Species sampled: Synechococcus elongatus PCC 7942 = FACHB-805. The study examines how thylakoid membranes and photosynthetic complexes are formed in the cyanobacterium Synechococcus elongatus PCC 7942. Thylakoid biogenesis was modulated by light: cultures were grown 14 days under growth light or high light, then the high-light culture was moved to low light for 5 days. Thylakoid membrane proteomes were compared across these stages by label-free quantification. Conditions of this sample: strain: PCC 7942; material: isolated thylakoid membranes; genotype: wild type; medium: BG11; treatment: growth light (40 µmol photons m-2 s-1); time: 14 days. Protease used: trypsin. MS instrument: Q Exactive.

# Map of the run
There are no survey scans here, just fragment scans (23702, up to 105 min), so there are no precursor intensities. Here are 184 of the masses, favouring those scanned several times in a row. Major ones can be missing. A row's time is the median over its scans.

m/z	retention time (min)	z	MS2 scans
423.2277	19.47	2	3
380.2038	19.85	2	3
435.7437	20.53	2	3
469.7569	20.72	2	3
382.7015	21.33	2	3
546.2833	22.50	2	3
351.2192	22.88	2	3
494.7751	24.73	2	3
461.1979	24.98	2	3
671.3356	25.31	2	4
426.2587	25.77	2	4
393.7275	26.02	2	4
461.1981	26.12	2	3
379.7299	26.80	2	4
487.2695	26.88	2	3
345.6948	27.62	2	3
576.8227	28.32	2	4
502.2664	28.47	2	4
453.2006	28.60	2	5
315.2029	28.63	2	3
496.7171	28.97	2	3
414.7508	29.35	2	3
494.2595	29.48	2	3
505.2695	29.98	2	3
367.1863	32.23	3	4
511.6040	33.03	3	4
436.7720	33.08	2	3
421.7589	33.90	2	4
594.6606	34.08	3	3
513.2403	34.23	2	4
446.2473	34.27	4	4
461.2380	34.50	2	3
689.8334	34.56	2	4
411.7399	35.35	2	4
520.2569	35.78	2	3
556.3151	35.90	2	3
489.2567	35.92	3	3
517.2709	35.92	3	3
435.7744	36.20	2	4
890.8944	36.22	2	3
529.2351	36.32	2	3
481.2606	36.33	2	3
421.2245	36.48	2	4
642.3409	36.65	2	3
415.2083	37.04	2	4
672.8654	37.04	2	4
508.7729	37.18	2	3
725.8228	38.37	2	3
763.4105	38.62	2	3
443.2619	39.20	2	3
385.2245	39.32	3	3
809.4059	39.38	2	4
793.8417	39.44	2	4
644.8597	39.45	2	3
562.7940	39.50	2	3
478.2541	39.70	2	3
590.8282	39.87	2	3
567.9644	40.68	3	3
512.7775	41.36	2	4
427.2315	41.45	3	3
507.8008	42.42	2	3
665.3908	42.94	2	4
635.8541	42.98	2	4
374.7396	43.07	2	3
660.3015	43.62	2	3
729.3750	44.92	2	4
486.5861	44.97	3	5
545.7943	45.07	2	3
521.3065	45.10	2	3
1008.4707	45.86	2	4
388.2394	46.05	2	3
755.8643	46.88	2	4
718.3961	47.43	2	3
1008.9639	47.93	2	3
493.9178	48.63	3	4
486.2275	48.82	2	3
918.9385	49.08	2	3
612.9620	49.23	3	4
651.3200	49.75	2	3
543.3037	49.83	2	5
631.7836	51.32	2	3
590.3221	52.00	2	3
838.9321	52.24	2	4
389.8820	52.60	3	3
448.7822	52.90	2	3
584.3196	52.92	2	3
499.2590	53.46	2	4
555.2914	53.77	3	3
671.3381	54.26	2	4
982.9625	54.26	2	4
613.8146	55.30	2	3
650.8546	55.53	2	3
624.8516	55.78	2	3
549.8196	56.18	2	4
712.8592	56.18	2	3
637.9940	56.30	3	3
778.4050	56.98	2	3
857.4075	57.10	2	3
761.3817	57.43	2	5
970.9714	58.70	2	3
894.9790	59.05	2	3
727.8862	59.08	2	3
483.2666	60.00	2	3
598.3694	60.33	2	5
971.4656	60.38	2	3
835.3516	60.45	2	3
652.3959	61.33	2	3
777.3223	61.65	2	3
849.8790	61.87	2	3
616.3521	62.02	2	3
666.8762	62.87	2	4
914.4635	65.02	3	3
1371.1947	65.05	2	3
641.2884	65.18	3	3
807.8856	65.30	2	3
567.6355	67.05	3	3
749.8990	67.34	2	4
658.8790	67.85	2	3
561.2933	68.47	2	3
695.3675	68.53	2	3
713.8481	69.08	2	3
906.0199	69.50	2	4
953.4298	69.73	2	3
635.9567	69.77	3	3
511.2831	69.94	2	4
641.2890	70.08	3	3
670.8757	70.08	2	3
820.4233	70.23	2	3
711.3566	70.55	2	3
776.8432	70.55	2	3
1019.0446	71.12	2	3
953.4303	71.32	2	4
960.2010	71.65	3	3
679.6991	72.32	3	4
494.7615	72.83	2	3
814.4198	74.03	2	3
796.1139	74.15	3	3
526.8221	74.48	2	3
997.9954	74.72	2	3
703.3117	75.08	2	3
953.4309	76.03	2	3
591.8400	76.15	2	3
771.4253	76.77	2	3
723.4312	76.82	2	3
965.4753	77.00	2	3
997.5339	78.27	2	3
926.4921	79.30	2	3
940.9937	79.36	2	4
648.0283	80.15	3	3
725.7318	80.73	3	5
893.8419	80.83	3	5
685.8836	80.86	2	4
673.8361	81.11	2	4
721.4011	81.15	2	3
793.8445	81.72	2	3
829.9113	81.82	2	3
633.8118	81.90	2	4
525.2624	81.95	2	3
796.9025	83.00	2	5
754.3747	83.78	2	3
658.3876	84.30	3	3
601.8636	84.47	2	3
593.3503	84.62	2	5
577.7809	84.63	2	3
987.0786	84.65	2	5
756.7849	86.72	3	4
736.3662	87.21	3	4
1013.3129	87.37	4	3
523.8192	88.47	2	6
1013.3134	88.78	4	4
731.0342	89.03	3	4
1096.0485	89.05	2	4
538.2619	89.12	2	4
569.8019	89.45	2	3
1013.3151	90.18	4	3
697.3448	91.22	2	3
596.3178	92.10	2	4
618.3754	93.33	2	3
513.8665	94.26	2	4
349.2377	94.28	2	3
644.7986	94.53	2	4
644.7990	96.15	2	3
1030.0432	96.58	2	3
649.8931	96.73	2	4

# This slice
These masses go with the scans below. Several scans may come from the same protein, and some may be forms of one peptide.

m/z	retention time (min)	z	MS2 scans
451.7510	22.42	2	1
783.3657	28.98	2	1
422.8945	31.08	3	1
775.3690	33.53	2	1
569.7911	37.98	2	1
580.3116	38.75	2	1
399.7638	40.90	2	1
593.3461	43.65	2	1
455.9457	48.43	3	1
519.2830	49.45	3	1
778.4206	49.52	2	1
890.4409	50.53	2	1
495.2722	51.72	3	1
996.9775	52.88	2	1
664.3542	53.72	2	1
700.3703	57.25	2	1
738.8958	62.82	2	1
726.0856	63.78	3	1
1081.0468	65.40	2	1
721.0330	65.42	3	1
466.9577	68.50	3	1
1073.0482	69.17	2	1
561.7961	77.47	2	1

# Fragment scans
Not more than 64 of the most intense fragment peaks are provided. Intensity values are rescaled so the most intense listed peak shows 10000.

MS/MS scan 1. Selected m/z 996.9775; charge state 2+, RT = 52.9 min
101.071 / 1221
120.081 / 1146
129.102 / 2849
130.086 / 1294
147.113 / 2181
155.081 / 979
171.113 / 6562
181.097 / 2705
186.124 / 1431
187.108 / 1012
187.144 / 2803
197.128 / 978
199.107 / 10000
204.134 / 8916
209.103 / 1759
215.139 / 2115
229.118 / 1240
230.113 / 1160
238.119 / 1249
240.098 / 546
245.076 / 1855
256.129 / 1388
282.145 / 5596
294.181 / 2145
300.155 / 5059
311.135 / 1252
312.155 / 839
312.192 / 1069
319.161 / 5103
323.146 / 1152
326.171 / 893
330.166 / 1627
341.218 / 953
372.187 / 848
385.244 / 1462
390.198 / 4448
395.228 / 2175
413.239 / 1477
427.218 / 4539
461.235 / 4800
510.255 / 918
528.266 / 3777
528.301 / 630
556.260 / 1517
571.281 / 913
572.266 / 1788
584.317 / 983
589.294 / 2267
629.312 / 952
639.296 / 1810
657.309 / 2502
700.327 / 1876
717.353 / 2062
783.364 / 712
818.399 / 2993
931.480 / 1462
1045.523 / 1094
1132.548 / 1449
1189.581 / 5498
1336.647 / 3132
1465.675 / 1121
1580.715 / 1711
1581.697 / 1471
What it could be:
1. TPTLDEFGSNLTQQAADGK 0.99
Fragment annotation: 101.07 Q immonium, 120.08 F immonium, 129.10 y1-H2O, 130.09 y1-NH3, 147.11 y1, 171.11 a2, 181.10 b2-H2O, 186.12 y2-H2O, 187.11 y2-NH3, 187.14 int TL-CO, 197.13 int TL-H2O, 199.11 b2, 204.13 y2, 215.14 int TL, 229.12 int LD, 230.11 int TQ, 245.08 int DE, 282.15 b3-H2O, 294.18 int PTL-H2O, 300.16 b3, 312.16 int TLD-H2O, 312.19 int PTL, 319.16 y3, 330.17 int TLD, 372.19 y4-H2O, 385.24 a4, 390.20 y4, 395.23 b4-H2O, 413.24 b4, 427.22 int PTLD, 461.24 y5, 510.26 b5-H2O, 528.27 b5, 556.26 int PTLDE, 571.28 y6-H2O, 572.27 y6-NH3, 589.29 y6, 629.31 a6, 639.30 b6-H2O, 657.31 b6, 700.33 y7-NH3, 717.35 y7, 818.40 y8, 931.48 y9, 1045.52 y10, 1132.55 y11, 1189.58 y12, 1336.65 y13, 1580.72 y15

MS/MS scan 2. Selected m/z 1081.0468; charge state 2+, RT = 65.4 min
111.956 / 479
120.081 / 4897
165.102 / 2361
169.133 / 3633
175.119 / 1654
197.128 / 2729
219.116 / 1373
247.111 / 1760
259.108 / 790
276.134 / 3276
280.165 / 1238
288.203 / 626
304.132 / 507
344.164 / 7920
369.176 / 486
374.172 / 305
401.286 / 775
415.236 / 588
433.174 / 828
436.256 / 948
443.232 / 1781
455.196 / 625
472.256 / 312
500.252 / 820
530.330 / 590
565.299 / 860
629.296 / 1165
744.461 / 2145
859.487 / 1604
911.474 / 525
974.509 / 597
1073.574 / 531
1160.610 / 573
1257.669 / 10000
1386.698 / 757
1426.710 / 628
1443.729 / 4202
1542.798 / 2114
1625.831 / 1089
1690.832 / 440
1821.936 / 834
What it could be:
1. FQPVM[+15.9949]VGEPSVDDTIEILR 0.99
Fragment annotation: 120.08 F immonium, 169.13 int PV-CO, 175.12 y1, 197.13 int PV, 219.12 int VM[+15.9949]-CO, 247.11 int VM[+15.9949], 259.11 b2-NH3, 276.13 b2, 288.20 y2, 304.13 int M[+15.9949]VG, 344.16 int PVM[+15.9949], 401.29 y3, 433.17 int M[+15.9949]VGE, 443.23 int PVM[+15.9949]V, 472.26 b4, 500.25 int PVM[+15.9949]VG, 530.33 y4, 629.30 int PVM[+15.9949]VGE, 744.46 y6, 859.49 y7, 974.51 y8, 1073.57 y9, 1160.61 y10, 1257.67 y11, 1386.70 y12, 1426.71 y13-NH3, 1443.73 y13, 1542.80 y14, 1625.83 y15-CH4SO

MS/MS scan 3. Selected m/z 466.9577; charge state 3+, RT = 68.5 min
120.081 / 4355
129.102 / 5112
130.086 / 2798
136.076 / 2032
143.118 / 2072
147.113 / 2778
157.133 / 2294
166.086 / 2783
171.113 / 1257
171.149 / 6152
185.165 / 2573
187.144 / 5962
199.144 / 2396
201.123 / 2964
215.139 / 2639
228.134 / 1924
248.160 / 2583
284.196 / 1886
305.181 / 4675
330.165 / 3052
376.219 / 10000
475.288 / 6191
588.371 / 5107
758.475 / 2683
What it could be:
1. VVTLDIGLLVAGTK 0.99
Fragment annotation: 129.10 y1-H2O, 130.09 y1-NH3, 143.12 int IG-CO, 147.11 y1, 171.11 int IG, 171.15 a2, 187.14 int TL-CO, 199.14 b2, 201.12 int VT, 215.14 int TL, 228.13 int VAG, 248.16 y2, 284.20 int IGL, 305.18 y3, 330.17 int TLD, 376.22 y4, 475.29 y5, 588.37 y6, 758.48 y8

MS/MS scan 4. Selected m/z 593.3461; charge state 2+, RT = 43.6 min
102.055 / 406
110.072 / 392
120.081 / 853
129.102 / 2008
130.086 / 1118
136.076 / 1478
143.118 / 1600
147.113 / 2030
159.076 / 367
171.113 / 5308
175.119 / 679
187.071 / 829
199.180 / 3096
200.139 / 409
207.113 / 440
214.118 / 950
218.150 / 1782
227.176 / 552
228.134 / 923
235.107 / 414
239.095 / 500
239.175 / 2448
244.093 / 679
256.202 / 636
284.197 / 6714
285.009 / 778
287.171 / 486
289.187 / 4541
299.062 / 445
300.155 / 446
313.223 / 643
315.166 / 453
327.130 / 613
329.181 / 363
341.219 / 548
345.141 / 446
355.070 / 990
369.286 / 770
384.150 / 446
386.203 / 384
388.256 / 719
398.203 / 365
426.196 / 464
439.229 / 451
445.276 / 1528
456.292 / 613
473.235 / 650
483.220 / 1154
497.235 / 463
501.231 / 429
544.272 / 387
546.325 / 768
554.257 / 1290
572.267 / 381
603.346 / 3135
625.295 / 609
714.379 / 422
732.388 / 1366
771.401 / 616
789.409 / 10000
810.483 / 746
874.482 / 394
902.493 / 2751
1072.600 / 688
What it could be:
1. LGLIGEGTGVAAK 0.99
Fragment annotation: 102.06 E immonium, 129.10 y1-H2O, 130.09 y1-NH3, 143.12 a2, 147.11 y1, 159.08 int GT, 171.11 b2, 187.07 int GE, 199.18 int LI-CO, 200.14 y2-H2O, 218.15 y2, 227.18 int LI, 228.13 int GVA, 244.09 int GEG, 256.20 a3, 284.20 b3, 289.19 y3, 300.16 int IGE, 315.17 int GTGV, 329.18 int TGVA, 341.22 int GLIG, 345.14 int GEGT, 386.20 y9-H2O++, 388.26 y4, 445.28 y5, 546.33 y6, 603.35 y7, 714.38 y8-H2O, 732.39 y8, 771.40 y9-H2O, 789.41 y9, 902.49 y10, 1072.60 y12

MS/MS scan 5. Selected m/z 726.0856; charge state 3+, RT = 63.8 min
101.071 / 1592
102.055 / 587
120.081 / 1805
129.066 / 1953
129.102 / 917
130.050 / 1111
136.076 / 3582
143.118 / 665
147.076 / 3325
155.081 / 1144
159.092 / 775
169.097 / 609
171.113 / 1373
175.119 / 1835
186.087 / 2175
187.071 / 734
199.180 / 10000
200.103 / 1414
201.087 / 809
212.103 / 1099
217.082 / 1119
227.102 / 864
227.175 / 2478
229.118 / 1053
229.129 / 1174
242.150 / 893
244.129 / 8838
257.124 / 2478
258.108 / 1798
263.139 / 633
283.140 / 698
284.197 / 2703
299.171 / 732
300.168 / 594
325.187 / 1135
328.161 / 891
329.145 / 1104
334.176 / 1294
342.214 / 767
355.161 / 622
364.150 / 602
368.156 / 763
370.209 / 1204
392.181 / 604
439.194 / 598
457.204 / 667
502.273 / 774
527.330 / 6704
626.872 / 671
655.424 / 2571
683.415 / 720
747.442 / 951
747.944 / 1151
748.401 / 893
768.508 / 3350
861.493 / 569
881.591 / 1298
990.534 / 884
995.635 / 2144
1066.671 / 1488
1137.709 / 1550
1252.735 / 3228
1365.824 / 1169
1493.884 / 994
What it could be:
1. LIGAGAAEGAIDAANILKPALAR 0.99
Fragment annotation: 101.07 int GA-CO, 102.06 E immonium, 129.07 int GA, 143.12 int IG-CO, 169.10 int PA, 171.11 int IG, 175.12 y1, 186.09 int AN, 187.07 int EG, 199.18 a2, 200.10 int AGA, 201.09 int AE, 227.18 b2, 229.12 int ID, 229.13 y2-NH3, 242.15 int IGA, 257.12 int AAN, 258.11 int AEG, 284.20 b3, 299.17 int ANI, 329.15 int GAAE, 342.21 y3-NH3, 370.21 int AANI, 527.33 y5, 626.87 y12++, 655.42 y6, 683.42 y13++, 747.44 y15++, 747.94 y15++ iso1, 768.51 y7, 881.59 y8, 995.64 y9, 1066.67 y10, 1137.71 y11, 1252.74 y12, 1365.82 y13, 1493.88 y15

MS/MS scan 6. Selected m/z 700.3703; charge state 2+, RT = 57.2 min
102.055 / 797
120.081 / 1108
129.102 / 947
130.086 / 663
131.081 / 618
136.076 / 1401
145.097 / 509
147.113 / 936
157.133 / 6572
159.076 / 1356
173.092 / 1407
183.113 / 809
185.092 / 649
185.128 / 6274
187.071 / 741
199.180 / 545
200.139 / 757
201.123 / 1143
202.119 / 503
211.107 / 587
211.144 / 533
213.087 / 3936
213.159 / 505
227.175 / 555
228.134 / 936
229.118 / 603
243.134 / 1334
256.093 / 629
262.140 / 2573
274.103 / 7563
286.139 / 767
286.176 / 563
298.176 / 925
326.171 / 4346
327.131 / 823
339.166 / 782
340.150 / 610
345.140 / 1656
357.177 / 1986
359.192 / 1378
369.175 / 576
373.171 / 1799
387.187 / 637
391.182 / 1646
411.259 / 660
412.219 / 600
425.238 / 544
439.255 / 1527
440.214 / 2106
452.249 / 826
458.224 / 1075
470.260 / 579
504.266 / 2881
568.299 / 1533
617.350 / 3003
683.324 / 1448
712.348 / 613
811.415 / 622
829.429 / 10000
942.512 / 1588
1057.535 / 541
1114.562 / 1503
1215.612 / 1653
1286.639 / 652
What it could be:
1. IATGDIPDILEDK 0.99
Fragment annotation: 102.06 E immonium, 129.10 y1-H2O, 130.09 y1-NH3, 131.08 int TG-CO, 145.10 int AT-CO, 147.11 y1, 157.13 a2, 159.08 int TG, 173.09 int AT, 185.09 int PD-CO, 185.13 b2, 199.18 int IL-CO, 201.12 int DI-CO, 211.14 int IP, 213.09 int PD, 227.18 int IL, 229.12 int DI, 243.13 int LE, 256.09 int TGD-H2O, 262.14 y2, 274.10 int TGD, 286.14 int GDI, 286.18 b3, 326.17 int DIP, 345.14 int ATGD, 373.17 y3-H2O, 387.19 int TGDI, 391.18 y3, 439.26 int IPDI, 440.21 b5-H2O, 458.22 b5, 504.27 y4, 568.30 int PDILE, 617.35 y5, 683.32 int PDILED, 811.42 y7-H2O, 829.43 y7, 942.51 y8, 1057.54 y9, 1114.56 y10, 1215.61 y11, 1286.64 y12

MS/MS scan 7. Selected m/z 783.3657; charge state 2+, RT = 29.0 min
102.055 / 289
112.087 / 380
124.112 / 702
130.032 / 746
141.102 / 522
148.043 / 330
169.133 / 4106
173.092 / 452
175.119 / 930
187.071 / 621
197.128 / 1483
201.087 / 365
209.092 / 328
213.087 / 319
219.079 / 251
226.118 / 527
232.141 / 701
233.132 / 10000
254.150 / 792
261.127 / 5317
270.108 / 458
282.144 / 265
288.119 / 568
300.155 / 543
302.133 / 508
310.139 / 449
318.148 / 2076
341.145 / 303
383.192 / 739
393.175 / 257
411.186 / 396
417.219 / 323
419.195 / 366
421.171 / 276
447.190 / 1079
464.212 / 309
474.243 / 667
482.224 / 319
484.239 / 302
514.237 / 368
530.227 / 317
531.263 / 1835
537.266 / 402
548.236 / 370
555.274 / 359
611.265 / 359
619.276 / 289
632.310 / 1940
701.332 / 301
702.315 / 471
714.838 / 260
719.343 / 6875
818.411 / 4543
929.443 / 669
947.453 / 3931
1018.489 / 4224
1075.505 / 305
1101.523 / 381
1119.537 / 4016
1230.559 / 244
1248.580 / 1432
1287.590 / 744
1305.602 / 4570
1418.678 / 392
What it could be:
1. M[+15.9949]LGETAEVSTGGGQGR 0.99
Fragment annotation: 102.06 E immonium, 112.09 R-NH3 immonium, 173.09 int TA, 175.12 y1, 187.07 int GE, 197.13 b2-CH4SO, 201.09 int AE, 232.14 y2, 233.13 a2, 254.15 b3-CH4SO, 261.13 b2, 270.11 int GET-H2O, 282.14 int LGE-H2O, 288.12 int GET, 300.16 int LGE, 302.13 int ETA, 318.15 b3, 383.19 b4-CH4SO, 417.22 y4, 419.20 a4, 447.19 b4, 474.24 y5, 484.24 b5-CH4SO, 514.24 y6-NH3, 530.23 b5-H2O, 531.26 y6, 548.24 b5, 555.27 b6-CH4SO, 619.28 b6, 632.31 y7, 701.33 y8-H2O, 702.32 y8-NH3, 719.34 y8, 818.41 y9, 929.44 y10-H2O, 947.45 y10, 1018.49 y11, 1101.52 y12-H2O, 1119.54 y12, 1248.58 y13, 1287.59 y14-H2O, 1305.60 y14, 1418.68 y15

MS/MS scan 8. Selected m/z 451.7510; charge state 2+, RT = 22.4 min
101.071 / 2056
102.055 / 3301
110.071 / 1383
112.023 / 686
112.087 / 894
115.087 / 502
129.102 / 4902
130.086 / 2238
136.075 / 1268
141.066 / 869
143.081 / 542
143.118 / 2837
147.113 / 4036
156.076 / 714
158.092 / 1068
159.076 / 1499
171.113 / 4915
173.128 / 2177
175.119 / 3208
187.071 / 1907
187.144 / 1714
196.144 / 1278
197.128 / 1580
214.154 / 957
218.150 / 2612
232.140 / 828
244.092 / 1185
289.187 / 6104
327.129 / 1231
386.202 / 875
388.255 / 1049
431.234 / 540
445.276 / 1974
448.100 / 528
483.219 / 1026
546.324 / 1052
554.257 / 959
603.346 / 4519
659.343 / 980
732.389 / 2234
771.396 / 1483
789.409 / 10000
Relative to scan 4, this peptide measures about 283.19 Da lighter. Shared peaks include scan 4's y2, y3, y4, y5, y6, y7, y8 and y9.
What it could be:
1. IGEGTGVAAK 0.99
Fragment annotation: 102.06 E immonium, 115.09 int AA-CO, 129.10 y1-H2O, 130.09 y1-NH3, 141.07 int GT-H2O, 143.08 int AA, 143.12 a2, 147.11 y1, 159.08 int GT, 171.11 b2, 187.07 int GE, 218.15 y2, 244.09 int GEG, 289.19 y3, 386.20 y9-H2O++, 388.26 y4, 445.28 y5, 546.32 y6, 603.35 y7, 732.39 y8, 771.40 y9-H2O, 789.41 y9

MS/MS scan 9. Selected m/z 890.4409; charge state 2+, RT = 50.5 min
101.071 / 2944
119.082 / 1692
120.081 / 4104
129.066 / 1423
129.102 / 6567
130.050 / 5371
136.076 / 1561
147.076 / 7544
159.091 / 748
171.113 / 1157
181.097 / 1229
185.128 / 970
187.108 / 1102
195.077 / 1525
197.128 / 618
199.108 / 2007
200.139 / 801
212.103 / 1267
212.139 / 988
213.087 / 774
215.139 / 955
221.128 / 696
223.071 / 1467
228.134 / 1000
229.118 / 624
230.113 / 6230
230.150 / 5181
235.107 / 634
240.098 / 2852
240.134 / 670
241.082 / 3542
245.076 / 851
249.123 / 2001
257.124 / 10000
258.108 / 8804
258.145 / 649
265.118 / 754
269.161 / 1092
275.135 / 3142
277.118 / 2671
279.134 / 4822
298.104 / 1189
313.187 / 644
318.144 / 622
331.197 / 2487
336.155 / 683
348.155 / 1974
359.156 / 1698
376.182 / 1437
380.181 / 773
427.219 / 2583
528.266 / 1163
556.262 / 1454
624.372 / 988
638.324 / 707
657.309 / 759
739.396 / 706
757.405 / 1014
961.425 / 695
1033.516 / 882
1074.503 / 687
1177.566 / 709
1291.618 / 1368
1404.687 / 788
What it could be:
1. TKTPTLDEFGSNLTQQ 0.99
Fragment annotation: 101.07 Q immonium, 120.08 F immonium, 129.07 y1-H2O, 130.05 y1-NH3, 147.08 y1, 212.14 b2-H2O, 230.15 b2, 257.12 y2-H2O, 258.11 y2-NH3, 275.14 y2, 313.19 b3-H2O, 331.20 b3, 359.16 y3-NH3, 376.18 y3, 427.22 int PTLD, 556.26 int PTLDE, 624.37 b6-H2O, 739.40 b7-H2O, 757.41 b7, 1033.52 b9, 1177.57 b11, 1291.62 b12, 1404.69 b13

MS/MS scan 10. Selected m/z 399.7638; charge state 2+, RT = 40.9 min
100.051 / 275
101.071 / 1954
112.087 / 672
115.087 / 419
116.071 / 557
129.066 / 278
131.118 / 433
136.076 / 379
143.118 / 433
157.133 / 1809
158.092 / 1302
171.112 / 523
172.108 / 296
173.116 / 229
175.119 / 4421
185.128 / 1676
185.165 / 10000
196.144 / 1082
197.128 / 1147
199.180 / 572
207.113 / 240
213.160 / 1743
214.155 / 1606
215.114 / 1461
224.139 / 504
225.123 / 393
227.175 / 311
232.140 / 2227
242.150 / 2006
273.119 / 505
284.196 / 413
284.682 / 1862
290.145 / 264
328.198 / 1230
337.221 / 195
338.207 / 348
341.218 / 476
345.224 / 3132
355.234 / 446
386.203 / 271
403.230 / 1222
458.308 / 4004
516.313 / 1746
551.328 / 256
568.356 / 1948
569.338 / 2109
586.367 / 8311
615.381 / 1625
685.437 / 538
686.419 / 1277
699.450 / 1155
What it could be:
1. VIQILGR 0.99
Fragment annotation: 101.07 Q immonium, 112.09 R-NH3 immonium, 143.12 int LG-CO, 158.09 y1-NH3, 171.11 int LG, 175.12 y1, 185.17 a2, 199.18 int IL-CO, 213.16 b2, 214.16 int IQ-CO, 215.11 y2-NH3, 227.18 int IL, 232.14 y2, 242.15 int IQ, 284.20 int ILG, 328.20 y3-NH3, 341.22 b3, 345.22 y3, 355.23 int IQI, 458.31 y4, 569.34 y5-NH3, 586.37 y5, 699.45 y6

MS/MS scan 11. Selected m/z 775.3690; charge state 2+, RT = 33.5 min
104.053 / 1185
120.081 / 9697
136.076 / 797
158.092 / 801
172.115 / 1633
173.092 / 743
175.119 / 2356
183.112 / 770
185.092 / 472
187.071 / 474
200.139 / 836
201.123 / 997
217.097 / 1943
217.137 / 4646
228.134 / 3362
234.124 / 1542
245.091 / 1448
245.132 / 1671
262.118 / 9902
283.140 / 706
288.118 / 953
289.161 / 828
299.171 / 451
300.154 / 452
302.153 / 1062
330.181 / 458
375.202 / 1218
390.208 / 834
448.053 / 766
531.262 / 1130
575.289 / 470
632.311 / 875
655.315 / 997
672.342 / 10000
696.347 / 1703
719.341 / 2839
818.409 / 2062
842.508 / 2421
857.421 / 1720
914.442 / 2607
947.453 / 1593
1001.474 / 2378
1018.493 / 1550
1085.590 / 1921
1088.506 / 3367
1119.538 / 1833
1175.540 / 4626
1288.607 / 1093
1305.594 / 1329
Compared with scan 7, the neutral mass is about 15.99 Da lighter. Shared peaks include scan 7's y6, y7, y8, y9, y10, y11, y12 and y14. Moved by the same mass: scan 7's b2 to 245.13, b3 to 302.15.
What it could be:
1. MLGETAEVSTGGGQGR 0.99
Fragment annotation: 104.05 M immonium, 158.09 y1-NH3, 175.12 y1, 217.14 a2, 245.13 b2, 288.12 int GET, 300.15 int LGE, 302.15 b3, 531.26 y6, 632.31 y7, 719.34 y8, 818.41 y9, 947.45 y10, 1018.49 y11, 1119.54 y12, 1305.59 y14

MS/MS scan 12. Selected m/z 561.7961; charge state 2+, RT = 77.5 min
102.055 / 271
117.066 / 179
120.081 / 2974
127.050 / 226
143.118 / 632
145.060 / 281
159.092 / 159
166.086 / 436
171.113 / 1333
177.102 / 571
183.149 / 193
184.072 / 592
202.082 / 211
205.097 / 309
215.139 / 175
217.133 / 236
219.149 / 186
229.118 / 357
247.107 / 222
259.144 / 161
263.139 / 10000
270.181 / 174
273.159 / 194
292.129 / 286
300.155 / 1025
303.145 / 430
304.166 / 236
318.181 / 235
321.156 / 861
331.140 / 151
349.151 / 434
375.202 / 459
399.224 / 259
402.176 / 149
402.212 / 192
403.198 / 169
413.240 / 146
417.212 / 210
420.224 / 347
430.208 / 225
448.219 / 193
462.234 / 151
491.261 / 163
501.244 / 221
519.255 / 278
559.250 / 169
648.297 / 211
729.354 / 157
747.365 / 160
What it could be:
1. GSGFVAVEIPF 0.99
Fragment annotation: 102.06 E immonium, 117.07 a2, 120.08 F immonium, 127.05 b2-H2O, 143.12 int VA-CO, 145.06 b2, 166.09 y1, 171.11 int VA, 177.10 int GF-CO, 184.07 b3-H2O, 202.08 b3, 205.10 int GF, 229.12 int VE, 263.14 y2, 270.18 int VAV, 292.13 int SGF, 300.16 int AVE, 304.17 int GFV, 318.18 int FVA, 321.16 a4, 331.14 b4-H2O, 349.15 b4, 375.20 int GFVA, 399.22 int VAVE, 413.24 int AVEI, 420.22 a5, 430.21 b5-H2O, 448.22 b5, 491.26 a6, 501.24 b6-H2O, 519.26 b6, 729.35 b8-H2O, 747.37 b8

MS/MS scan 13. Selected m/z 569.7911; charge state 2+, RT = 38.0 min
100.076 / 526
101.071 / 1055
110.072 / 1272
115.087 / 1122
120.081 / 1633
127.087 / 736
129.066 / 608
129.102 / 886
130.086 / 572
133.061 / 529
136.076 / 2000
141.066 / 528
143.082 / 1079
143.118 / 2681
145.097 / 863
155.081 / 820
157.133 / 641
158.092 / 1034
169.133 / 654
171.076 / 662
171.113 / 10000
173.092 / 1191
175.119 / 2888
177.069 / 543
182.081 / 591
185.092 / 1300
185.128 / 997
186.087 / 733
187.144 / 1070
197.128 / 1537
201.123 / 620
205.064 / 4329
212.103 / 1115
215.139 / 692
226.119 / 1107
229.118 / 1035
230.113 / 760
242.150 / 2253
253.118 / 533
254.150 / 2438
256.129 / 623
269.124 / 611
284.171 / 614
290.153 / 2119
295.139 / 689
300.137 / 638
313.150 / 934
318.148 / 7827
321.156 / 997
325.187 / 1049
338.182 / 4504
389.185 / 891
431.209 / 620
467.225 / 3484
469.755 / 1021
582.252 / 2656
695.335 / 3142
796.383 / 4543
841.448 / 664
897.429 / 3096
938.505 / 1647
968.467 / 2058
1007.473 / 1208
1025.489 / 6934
What it could be:
1. IGATTLDEYR 0.99
Fragment annotation: 101.07 int GA-CO, 129.07 int GA, 136.08 Y immonium, 143.12 a2, 145.10 int AT-CO, 155.08 int AT-H2O, 158.09 y1-NH3, 171.11 b2, 173.09 int AT, 175.12 y1, 187.14 int TL-CO, 197.13 int TL-H2O, 201.12 int LD-CO, 212.10 int GAT-H2O, 215.14 int TL, 229.12 int LD, 230.11 int GAT, 242.15 b3, 321.16 y2-NH3, 325.19 b4-H2O, 338.18 y2, 467.23 y3, 582.25 y4, 695.34 y5, 796.38 y6, 897.43 y7, 968.47 y8, 1007.47 y9-H2O, 1025.49 y9

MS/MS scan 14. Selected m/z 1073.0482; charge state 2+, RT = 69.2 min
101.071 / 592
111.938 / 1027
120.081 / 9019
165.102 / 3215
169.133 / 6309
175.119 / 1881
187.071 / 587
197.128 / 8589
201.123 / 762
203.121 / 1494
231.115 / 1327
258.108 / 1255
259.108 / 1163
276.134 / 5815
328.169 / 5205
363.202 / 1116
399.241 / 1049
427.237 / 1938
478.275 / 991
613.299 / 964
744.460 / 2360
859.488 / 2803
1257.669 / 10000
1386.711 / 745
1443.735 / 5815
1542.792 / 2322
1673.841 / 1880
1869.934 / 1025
Relative to scan 2, this peptide measures about 16.00 Da lighter. Shared peaks include that scan's b2, y1, y6, y7, y11, y12, y13 and y14.
What it could be:
1. FQPVMVGEPSVDDTIEILR 0.99
Fragment annotation: 101.07 Q immonium, 120.08 F immonium, 169.13 int PV-CO, 175.12 y1, 187.07 int GE, 197.13 int PV, 203.12 int VM-CO, 231.12 int VM, 259.11 b2-NH3, 276.13 b2, 328.17 int PVM, 427.24 int PVMV, 613.30 int PVMVGE, 744.46 y6, 859.49 y7, 1257.67 y11, 1386.71 y12, 1443.74 y13, 1542.79 y14, 1673.84 y15

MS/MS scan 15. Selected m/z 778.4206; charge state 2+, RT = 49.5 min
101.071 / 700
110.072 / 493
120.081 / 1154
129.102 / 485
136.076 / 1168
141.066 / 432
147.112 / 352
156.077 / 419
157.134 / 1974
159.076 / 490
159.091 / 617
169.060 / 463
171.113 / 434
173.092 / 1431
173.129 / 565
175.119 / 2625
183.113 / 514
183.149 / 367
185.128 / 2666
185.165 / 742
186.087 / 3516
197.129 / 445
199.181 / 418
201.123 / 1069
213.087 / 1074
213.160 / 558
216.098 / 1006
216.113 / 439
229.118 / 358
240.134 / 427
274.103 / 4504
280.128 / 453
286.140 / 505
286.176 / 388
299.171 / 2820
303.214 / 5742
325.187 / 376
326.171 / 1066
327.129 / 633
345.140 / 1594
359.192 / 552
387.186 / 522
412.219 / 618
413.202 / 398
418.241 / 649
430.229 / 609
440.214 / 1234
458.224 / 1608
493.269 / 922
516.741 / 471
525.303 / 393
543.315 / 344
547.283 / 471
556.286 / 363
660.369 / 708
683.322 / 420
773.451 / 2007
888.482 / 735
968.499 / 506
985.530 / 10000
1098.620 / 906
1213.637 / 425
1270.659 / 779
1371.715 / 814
Relative to scan 6, the neutral mass is about 156.10 Da heavier. The peaks in common include scan 6's b2, b3 and b5. Moved by the same mass: scan 6's y1 to 303.21 (y2 here), y2 to 418.24 (y3 here), y3 to 547.28 (y4 here), y4 to 660.37 (y5 here), y5 to 773.45 (y6 here).
What it could be:
1. IATGDIPDILEDKR 0.99
Fragment annotation: 141.07 int TG-H2O, 157.13 a2, 159.08 int TG, 173.09 int AT, 175.12 y1, 185.13 b2, 201.12 int DI-CO, 213.09 int PD, 229.12 int DI, 274.10 int TGD, 286.14 int GDI, 286.18 b3, 303.21 y2, 325.19 b4-H2O, 326.17 int DIP, 345.14 int ATGD, 387.19 int TGDI, 418.24 y3, 430.23 a5, 440.21 b5-H2O, 458.22 b5, 493.27 y8++, 547.28 y4, 660.37 y5, 683.32 int PDILED, 773.45 y6, 888.48 y7, 968.50 y8-NH3, 985.53 y8, 1098.62 y9, 1213.64 y10, 1270.66 y11, 1371.72 y12

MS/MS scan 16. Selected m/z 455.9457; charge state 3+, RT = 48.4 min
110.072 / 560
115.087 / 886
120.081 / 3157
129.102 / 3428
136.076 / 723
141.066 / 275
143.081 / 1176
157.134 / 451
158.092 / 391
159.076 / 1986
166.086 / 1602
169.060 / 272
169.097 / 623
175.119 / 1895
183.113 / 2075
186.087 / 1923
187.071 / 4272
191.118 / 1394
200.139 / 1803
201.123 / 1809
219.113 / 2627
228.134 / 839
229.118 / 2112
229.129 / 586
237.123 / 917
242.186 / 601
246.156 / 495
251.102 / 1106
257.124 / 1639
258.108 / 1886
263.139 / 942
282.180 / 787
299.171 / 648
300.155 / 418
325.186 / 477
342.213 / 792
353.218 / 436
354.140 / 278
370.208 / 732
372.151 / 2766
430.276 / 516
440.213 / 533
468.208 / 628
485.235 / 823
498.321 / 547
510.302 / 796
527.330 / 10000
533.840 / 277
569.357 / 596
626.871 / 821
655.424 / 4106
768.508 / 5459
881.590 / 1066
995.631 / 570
Compared with scan 5, this peptide measures about 810.42 Da lighter. Shared peaks include scan 5's y1, y5, y6, y7, y8, y9 and y12++.
What it could be:
1. IDAANILKPALAR 0.99
Fragment annotation: 115.09 int AA-CO, 143.08 int AA, 158.09 y1-NH3, 159.08 int DA-CO, 169.10 int PA, 175.12 y1, 186.09 int AN, 187.07 int DA, 200.14 int NI-CO, 201.12 a2, 228.13 int NI, 229.12 b2, 229.13 y2-NH3, 242.19 int LK, 246.16 y2, 257.12 int AAN, 258.11 int DAA, 282.18 int PAL, 299.17 int ANI, 300.16 b3, 342.21 y3-NH3, 353.22 int PALA, 370.21 int AANI, 372.15 int DAAN, 430.28 y4, 468.21 b5-NH3, 485.24 b5, 498.32 y9++, 510.30 y5-NH3, 527.33 y5, 533.84 y10++, 569.36 y11++, 626.87 y12++, 655.42 y6, 768.51 y7, 881.59 y8, 995.63 y9

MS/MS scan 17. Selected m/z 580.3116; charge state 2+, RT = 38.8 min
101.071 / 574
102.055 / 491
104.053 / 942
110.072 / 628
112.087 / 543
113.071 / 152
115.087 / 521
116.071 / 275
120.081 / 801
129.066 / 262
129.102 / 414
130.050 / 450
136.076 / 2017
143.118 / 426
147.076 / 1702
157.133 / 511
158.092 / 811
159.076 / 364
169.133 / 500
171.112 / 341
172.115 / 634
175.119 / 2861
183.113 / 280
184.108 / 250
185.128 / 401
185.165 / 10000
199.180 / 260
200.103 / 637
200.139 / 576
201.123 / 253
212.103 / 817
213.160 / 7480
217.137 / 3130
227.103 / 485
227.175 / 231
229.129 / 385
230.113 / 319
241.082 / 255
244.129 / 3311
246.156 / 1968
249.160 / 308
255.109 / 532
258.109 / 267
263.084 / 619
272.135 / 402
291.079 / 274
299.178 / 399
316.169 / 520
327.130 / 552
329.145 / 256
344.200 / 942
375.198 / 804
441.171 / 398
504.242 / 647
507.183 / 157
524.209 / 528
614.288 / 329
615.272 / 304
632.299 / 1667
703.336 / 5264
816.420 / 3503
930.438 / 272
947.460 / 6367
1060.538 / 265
What it could be:
1. VIMLAQEEAR 0.99
Fragment annotation: 101.07 Q immonium, 102.06 E immonium, 104.05 M immonium, 112.09 R-NH3 immonium, 157.13 int LA-CO, 158.09 y1-NH3, 175.12 y1, 185.13 int LA, 185.17 a2, 200.10 int AQ, 213.16 b2, 229.13 y2-NH3, 230.11 int QE-CO, 246.16 y2, 258.11 int QE, 316.17 int MLA, 329.15 int AQE, 344.20 b3, 375.20 y3, 504.24 y4, 614.29 y5-H2O, 615.27 y5-NH3, 632.30 y5, 703.34 y6, 816.42 y7, 930.44 y8-NH3, 947.46 y8, 1060.54 y9

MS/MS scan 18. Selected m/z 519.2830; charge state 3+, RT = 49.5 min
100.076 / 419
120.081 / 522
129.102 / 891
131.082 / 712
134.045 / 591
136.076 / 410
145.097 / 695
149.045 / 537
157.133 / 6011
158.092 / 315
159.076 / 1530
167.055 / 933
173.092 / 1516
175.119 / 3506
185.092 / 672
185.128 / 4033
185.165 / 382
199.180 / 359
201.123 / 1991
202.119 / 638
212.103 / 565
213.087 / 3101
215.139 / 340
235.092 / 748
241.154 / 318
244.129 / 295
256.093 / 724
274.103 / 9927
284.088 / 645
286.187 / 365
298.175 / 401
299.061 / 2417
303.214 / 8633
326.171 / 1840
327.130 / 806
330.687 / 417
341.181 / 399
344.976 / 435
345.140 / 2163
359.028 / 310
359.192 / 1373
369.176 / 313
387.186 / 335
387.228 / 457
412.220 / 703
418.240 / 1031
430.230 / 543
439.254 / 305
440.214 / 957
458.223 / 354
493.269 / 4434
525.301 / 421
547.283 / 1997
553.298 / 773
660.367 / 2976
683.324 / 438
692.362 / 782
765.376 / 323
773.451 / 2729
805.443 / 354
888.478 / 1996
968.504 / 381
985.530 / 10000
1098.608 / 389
The same neutral mass as scan 15, at another charge and at about the same time. Shared peaks include that scan's y3, y4, y5, y6, y7, y8, y8++ and y9.
What it could be:
1. IATGDIPDILEDKR 0.99
Fragment annotation: 131.08 int TG-CO, 145.10 int AT-CO, 157.13 a2, 158.09 y1-NH3, 159.08 int TG, 173.09 int AT, 175.12 y1, 185.09 int PD-CO, 185.13 b2, 213.09 int PD, 244.13 int DK, 256.09 int TGD-H2O, 274.10 int TGD, 286.19 y2-NH3, 303.21 y2, 326.17 int DIP, 330.69 y5++, 345.14 int ATGD, 387.19 int TGDI, 387.23 y6++, 418.24 y3, 430.23 a5, 439.25 int IPDI, 440.21 b5-H2O, 458.22 b5, 493.27 y8++, 547.28 y4, 553.30 b6-H2O, 660.37 y5, 683.32 int PDILED, 765.38 b8-H2O, 773.45 y6, 888.48 y7, 968.50 y8-NH3, 985.53 y8, 1098.61 y9

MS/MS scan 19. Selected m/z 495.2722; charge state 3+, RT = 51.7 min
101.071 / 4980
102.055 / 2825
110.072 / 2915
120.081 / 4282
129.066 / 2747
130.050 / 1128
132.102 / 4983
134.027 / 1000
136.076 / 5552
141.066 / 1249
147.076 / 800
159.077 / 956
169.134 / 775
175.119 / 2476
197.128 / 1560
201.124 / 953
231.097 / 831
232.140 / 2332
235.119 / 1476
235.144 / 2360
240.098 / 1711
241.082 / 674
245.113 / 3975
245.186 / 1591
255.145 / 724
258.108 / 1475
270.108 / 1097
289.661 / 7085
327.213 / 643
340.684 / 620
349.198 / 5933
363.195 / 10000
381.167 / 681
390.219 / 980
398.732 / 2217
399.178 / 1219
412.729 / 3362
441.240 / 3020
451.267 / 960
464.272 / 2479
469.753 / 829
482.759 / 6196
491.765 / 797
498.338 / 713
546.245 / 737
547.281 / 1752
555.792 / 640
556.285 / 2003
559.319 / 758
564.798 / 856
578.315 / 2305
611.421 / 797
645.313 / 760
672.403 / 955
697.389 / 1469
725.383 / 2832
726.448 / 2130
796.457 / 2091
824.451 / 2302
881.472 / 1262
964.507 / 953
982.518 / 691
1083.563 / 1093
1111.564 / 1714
What it could be:
1. RLGHNFVGTEQIL 0.99
Fragment annotation: 101.07 Q immonium, 102.06 E immonium, 110.07 H immonium, 120.08 F immonium, 132.10 y1, 141.07 int GT-H2O, 159.08 int GT, 231.10 int TE, 240.10 int EQ-H2O, 245.19 y2, 258.11 int EQ, 289.66 b5++, 327.21 b3, 363.20 b6++, 399.18 int HNF, 412.73 b7++, 441.24 b8++, 464.27 b4, 482.76 b9-H2O++, 491.77 b9++, 547.28 b10-H2O++, 556.29 b10++, 578.32 b5, 697.39 a6, 725.38 b6, 796.46 a7, 824.45 b7, 881.47 b8, 964.51 b9-H2O, 982.52 b9, 1083.56 a10, 1111.56 b10

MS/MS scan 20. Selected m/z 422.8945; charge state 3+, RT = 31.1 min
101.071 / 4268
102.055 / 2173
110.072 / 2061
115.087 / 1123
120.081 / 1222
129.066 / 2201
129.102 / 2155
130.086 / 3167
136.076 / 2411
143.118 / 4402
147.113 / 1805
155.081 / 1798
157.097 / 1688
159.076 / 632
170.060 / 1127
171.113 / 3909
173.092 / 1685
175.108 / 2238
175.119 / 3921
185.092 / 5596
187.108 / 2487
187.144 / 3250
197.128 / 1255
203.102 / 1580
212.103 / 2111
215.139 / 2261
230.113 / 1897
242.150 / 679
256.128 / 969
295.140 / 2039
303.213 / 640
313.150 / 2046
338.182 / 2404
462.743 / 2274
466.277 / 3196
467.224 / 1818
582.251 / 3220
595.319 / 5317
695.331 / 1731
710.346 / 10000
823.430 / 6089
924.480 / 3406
Relative to scan 13, the neutral mass is about 128.09 Da heavier. Recurring here: scan 13's b2 and b3. Moved by the same mass: that scan's y1 to 303.21 (y2 here), y2 to 466.28 (y3 here), y3 to 595.32 (y4 here), y4 to 710.35 (y5 here), y5 to 823.43 (y6 here).
What it could be:
1. IGATTLDEYRK 0.99
Fragment annotation: 101.07 int GA-CO, 102.06 E immonium, 129.07 int GA, 129.10 y1-H2O, 130.09 y1-NH3, 136.08 Y immonium, 143.12 a2, 147.11 y1, 155.08 int AT-H2O, 171.11 b2, 173.09 int AT, 175.11 int TT-CO, 185.09 int TT-H2O, 187.14 int TL-CO, 197.13 int TL-H2O, 203.10 int TT, 212.10 int GAT-H2O, 215.14 int TL, 230.11 int GAT, 242.15 b3, 303.21 y2, 462.74 y7++, 466.28 y3, 595.32 y4, 710.35 y5, 823.43 y6, 924.48 y7

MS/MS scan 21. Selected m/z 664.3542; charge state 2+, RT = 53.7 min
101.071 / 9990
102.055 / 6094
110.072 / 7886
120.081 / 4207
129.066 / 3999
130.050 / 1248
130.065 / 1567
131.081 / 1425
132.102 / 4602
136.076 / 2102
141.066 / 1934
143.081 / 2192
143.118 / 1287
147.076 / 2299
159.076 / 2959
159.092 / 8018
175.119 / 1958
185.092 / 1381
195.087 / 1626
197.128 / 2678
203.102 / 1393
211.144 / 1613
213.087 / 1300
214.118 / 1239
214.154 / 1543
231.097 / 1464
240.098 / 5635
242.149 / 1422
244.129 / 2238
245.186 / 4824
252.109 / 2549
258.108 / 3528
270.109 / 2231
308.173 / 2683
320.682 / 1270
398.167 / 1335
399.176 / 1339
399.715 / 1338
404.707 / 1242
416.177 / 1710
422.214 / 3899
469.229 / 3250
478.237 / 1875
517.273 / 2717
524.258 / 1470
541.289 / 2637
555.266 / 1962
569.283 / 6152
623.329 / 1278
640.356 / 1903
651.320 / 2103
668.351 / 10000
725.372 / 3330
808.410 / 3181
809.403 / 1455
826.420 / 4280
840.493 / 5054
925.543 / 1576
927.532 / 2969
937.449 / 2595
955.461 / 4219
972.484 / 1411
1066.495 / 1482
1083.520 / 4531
Compared with scan 19, this peptide measures about 156.10 Da lighter. Shared peaks include scan 19's y1 and y2. Shifted by that mass: that scan's b4 to 308.17 (b3 here), b5 to 422.21 (b4 here), b6 to 569.28 (b5 here), b7 to 668.35 (b6 here), b8 to 725.37 (b7 here).
What it could be:
1. LGHNFVGTEQIL 0.99
Fragment annotation: 101.07 Q immonium, 102.06 E immonium, 110.07 H immonium, 120.08 F immonium, 131.08 int GT-CO, 132.10 y1, 141.07 int GT-H2O, 143.12 a2, 159.08 int GT, 195.09 int GH, 203.10 int TE-CO, 213.09 int TE-H2O, 214.15 int QI-CO, 231.10 int TE, 240.10 int EQ-H2O, 242.15 int QI, 245.19 y2, 252.11 int HN, 258.11 int EQ, 308.17 b3, 399.18 int HNF, 404.71 b8-H2O++, 416.18 int GTEQ, 422.21 b4, 469.23 b9-H2O++, 478.24 b9++, 541.29 a5, 569.28 b5, 640.36 a6, 651.32 b6-NH3, 668.35 b6, 725.37 b7, 808.41 b8-H2O, 826.42 b8, 937.45 b9-H2O, 955.46 b9, 1066.50 b10-NH3, 1083.52 b10

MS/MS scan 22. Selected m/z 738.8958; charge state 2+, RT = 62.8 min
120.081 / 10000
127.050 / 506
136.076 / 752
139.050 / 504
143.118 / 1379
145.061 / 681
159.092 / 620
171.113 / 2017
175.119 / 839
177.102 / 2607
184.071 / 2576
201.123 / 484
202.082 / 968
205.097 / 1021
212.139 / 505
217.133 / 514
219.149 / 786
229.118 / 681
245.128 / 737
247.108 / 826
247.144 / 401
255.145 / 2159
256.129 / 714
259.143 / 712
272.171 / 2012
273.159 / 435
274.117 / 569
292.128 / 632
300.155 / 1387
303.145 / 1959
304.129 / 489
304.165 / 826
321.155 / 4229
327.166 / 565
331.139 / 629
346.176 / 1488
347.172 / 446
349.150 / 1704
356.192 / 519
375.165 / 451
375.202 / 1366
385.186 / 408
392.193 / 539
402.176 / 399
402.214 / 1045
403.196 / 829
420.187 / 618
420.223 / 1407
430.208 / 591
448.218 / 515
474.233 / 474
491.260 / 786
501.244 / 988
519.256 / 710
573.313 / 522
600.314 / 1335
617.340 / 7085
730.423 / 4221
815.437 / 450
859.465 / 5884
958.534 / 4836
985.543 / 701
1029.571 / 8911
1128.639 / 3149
Relative to scan 12, this peptide measures about 354.20 Da heavier. The peaks in common include that scan's b2, b3, b4, b5 and b6. Moved by the same mass: scan 12's y2 to 617.34 (y5 here).
What it could be:
1. GSGFVAVEIPFTPR 0.99
Fragment annotation: 120.08 F immonium, 127.05 b2-H2O, 143.12 int VA-CO, 145.06 b2, 171.11 int VA, 175.12 y1, 177.10 int GF-CO, 184.07 b3-H2O, 201.12 int VE-CO, 202.08 b3, 205.10 int GF, 217.13 int PF-CO, 219.15 int FV-CO, 229.12 int VE, 245.13 int PF, 247.14 int FV, 255.15 y2-NH3, 272.17 y2, 274.12 int SGF-H2O, 292.13 int SGF, 300.16 int AVE, 304.17 int GFV, 321.16 a4, 331.14 b4-H2O, 346.18 int PFT, 349.15 b4, 356.19 y3-NH3, 375.20 int GFVA, 420.22 a5, 430.21 b5-H2O, 448.22 b5, 491.26 a6, 501.24 b6-H2O, 519.26 b6, 600.31 b7-H2O, 617.34 y5, 730.42 y6, 859.47 y7, 958.53 y8, 1029.57 y9, 1128.64 y10

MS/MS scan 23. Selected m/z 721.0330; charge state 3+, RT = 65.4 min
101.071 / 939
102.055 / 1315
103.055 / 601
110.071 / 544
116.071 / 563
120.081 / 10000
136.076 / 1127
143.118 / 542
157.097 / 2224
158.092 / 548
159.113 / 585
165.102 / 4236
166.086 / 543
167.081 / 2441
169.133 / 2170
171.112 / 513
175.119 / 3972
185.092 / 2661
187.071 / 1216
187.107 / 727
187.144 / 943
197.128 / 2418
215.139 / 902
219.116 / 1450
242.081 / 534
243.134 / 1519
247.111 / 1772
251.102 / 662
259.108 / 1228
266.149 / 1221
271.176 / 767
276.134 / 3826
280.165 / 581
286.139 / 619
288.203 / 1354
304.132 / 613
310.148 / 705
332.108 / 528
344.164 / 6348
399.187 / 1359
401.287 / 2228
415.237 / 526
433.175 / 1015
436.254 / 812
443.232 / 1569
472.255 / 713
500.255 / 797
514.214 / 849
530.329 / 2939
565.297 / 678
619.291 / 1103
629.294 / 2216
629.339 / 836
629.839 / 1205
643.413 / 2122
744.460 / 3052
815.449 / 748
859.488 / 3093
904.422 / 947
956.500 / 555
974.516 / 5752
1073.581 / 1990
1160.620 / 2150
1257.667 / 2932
The same neutral mass as scan 2, at another charge and at about the same time. The peaks in common include scan 2's y3, y4, y6, y7, y8, y9, y10 and y11.
What it could be:
1. FQPVM[+15.9949]VGEPSVDDTIEILR 0.99
Fragment annotation: 101.07 Q immonium, 102.06 E immonium, 120.08 F immonium, 157.10 int VG, 158.09 y1-NH3, 159.11 int SV-CO, 167.08 int PS-H2O, 169.13 int PV-CO, 175.12 y1, 185.09 int PS, 187.07 int GE, 187.11 int SV, 187.14 int TI-CO, 197.13 int PV, 215.14 int TI, 219.12 int VM[+15.9949]-CO, 243.13 int IE, 247.11 int VM[+15.9949], 259.11 b2-NH3, 271.18 y2-NH3, 276.13 b2, 286.14 int VGE, 288.20 y2, 304.13 int M[+15.9949]VG, 332.11 int DDT, 344.16 int PVM[+15.9949], 399.19 int PSVD, 401.29 y3, 433.18 int M[+15.9949]VGE, 443.23 int PVM[+15.9949]V, 472.26 b4, 500.26 int PVM[+15.9949]VG, 514.21 int PSVDD, 530.33 y4, 619.29 b5, 629.29 int PVM[+15.9949]VGE, 629.34 y11++, 629.84 y11++ iso1, 643.41 y5, 744.46 y6, 859.49 y7, 904.42 b8, 956.50 y8-H2O, 974.52 y8, 1073.58 y9, 1160.62 y10, 1257.67 y11

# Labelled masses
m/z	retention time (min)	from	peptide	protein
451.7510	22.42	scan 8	IGEGTGVAAK	ATPase (Q31RM7)
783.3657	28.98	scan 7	M[+15.9949]LGETAEVSTGGGQGR	ATPase (Q31RM7)
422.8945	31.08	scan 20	IGATTLDEYRK	ATPase (Q31RM7)
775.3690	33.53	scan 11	MLGETAEVSTGGGQGR	ATPase (Q31RM7)
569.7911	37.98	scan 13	IGATTLDEYR	ATPase (Q31RM7)
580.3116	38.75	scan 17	VIMLAQEEAR	ATPase (Q31RM7)
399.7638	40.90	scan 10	VIQILGR	ATPase (Q31RM7)
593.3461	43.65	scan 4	LGLIGEGTGVAAK	ATPase (Q31RM7)
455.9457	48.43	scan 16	IDAANILKPALAR	ATPase (Q31RM7)
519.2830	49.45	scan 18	IATGDIPDILEDKR	ATPase (Q31RM7)
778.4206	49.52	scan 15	IATGDIPDILEDKR	ATPase (Q31RM7)
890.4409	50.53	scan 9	TKTPTLDEFGSNLTQQ	ATPase (Q31RM7)
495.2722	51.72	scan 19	RLGHNFVGTEQIL	ATPase (Q31RM7)
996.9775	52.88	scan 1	TPTLDEFGSNLTQQAADGK	ATPase (Q31RM7)
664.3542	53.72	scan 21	LGHNFVGTEQIL	ATPase (Q31RM7)
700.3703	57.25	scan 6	IATGDIPDILEDK	ATPase (Q31RM7)
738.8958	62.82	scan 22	GSGFVAVEIPFTPR	ATPase (Q31RM7)
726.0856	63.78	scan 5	LIGAGAAEGAIDAANILKPALAR	ATPase (Q31RM7)
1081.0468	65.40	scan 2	FQPVM[+15.9949]VGEPSVDDTIEILR	ATPase (Q31RM7)
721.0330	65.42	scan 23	FQPVM[+15.9949]VGEPSVDDTIEILR	ATPase (Q31RM7)
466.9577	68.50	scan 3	VVTLDIGLLVAGTK	ATPase (Q31RM7)
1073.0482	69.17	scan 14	FQPVMVGEPSVDDTIEILR	ATPase (Q31RM7)
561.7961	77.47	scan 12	GSGFVAVEIPF	ATPase (Q31RM7)

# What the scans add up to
- Scans 1, 2, 3, 4, 5, 6, 7, 8, 9, 10, 11, 12, 13, 14, 15, 16, 17, 18, 19, 20, 21, 22 and 23: 19 peptides of ATPase (Synpcc7942_0260, Q31RM7). These scans cover residues 12-47, 70-83, 141-177, 191-197, 224-251, 283-305, 311-321 and 333-351 of its 824 residues.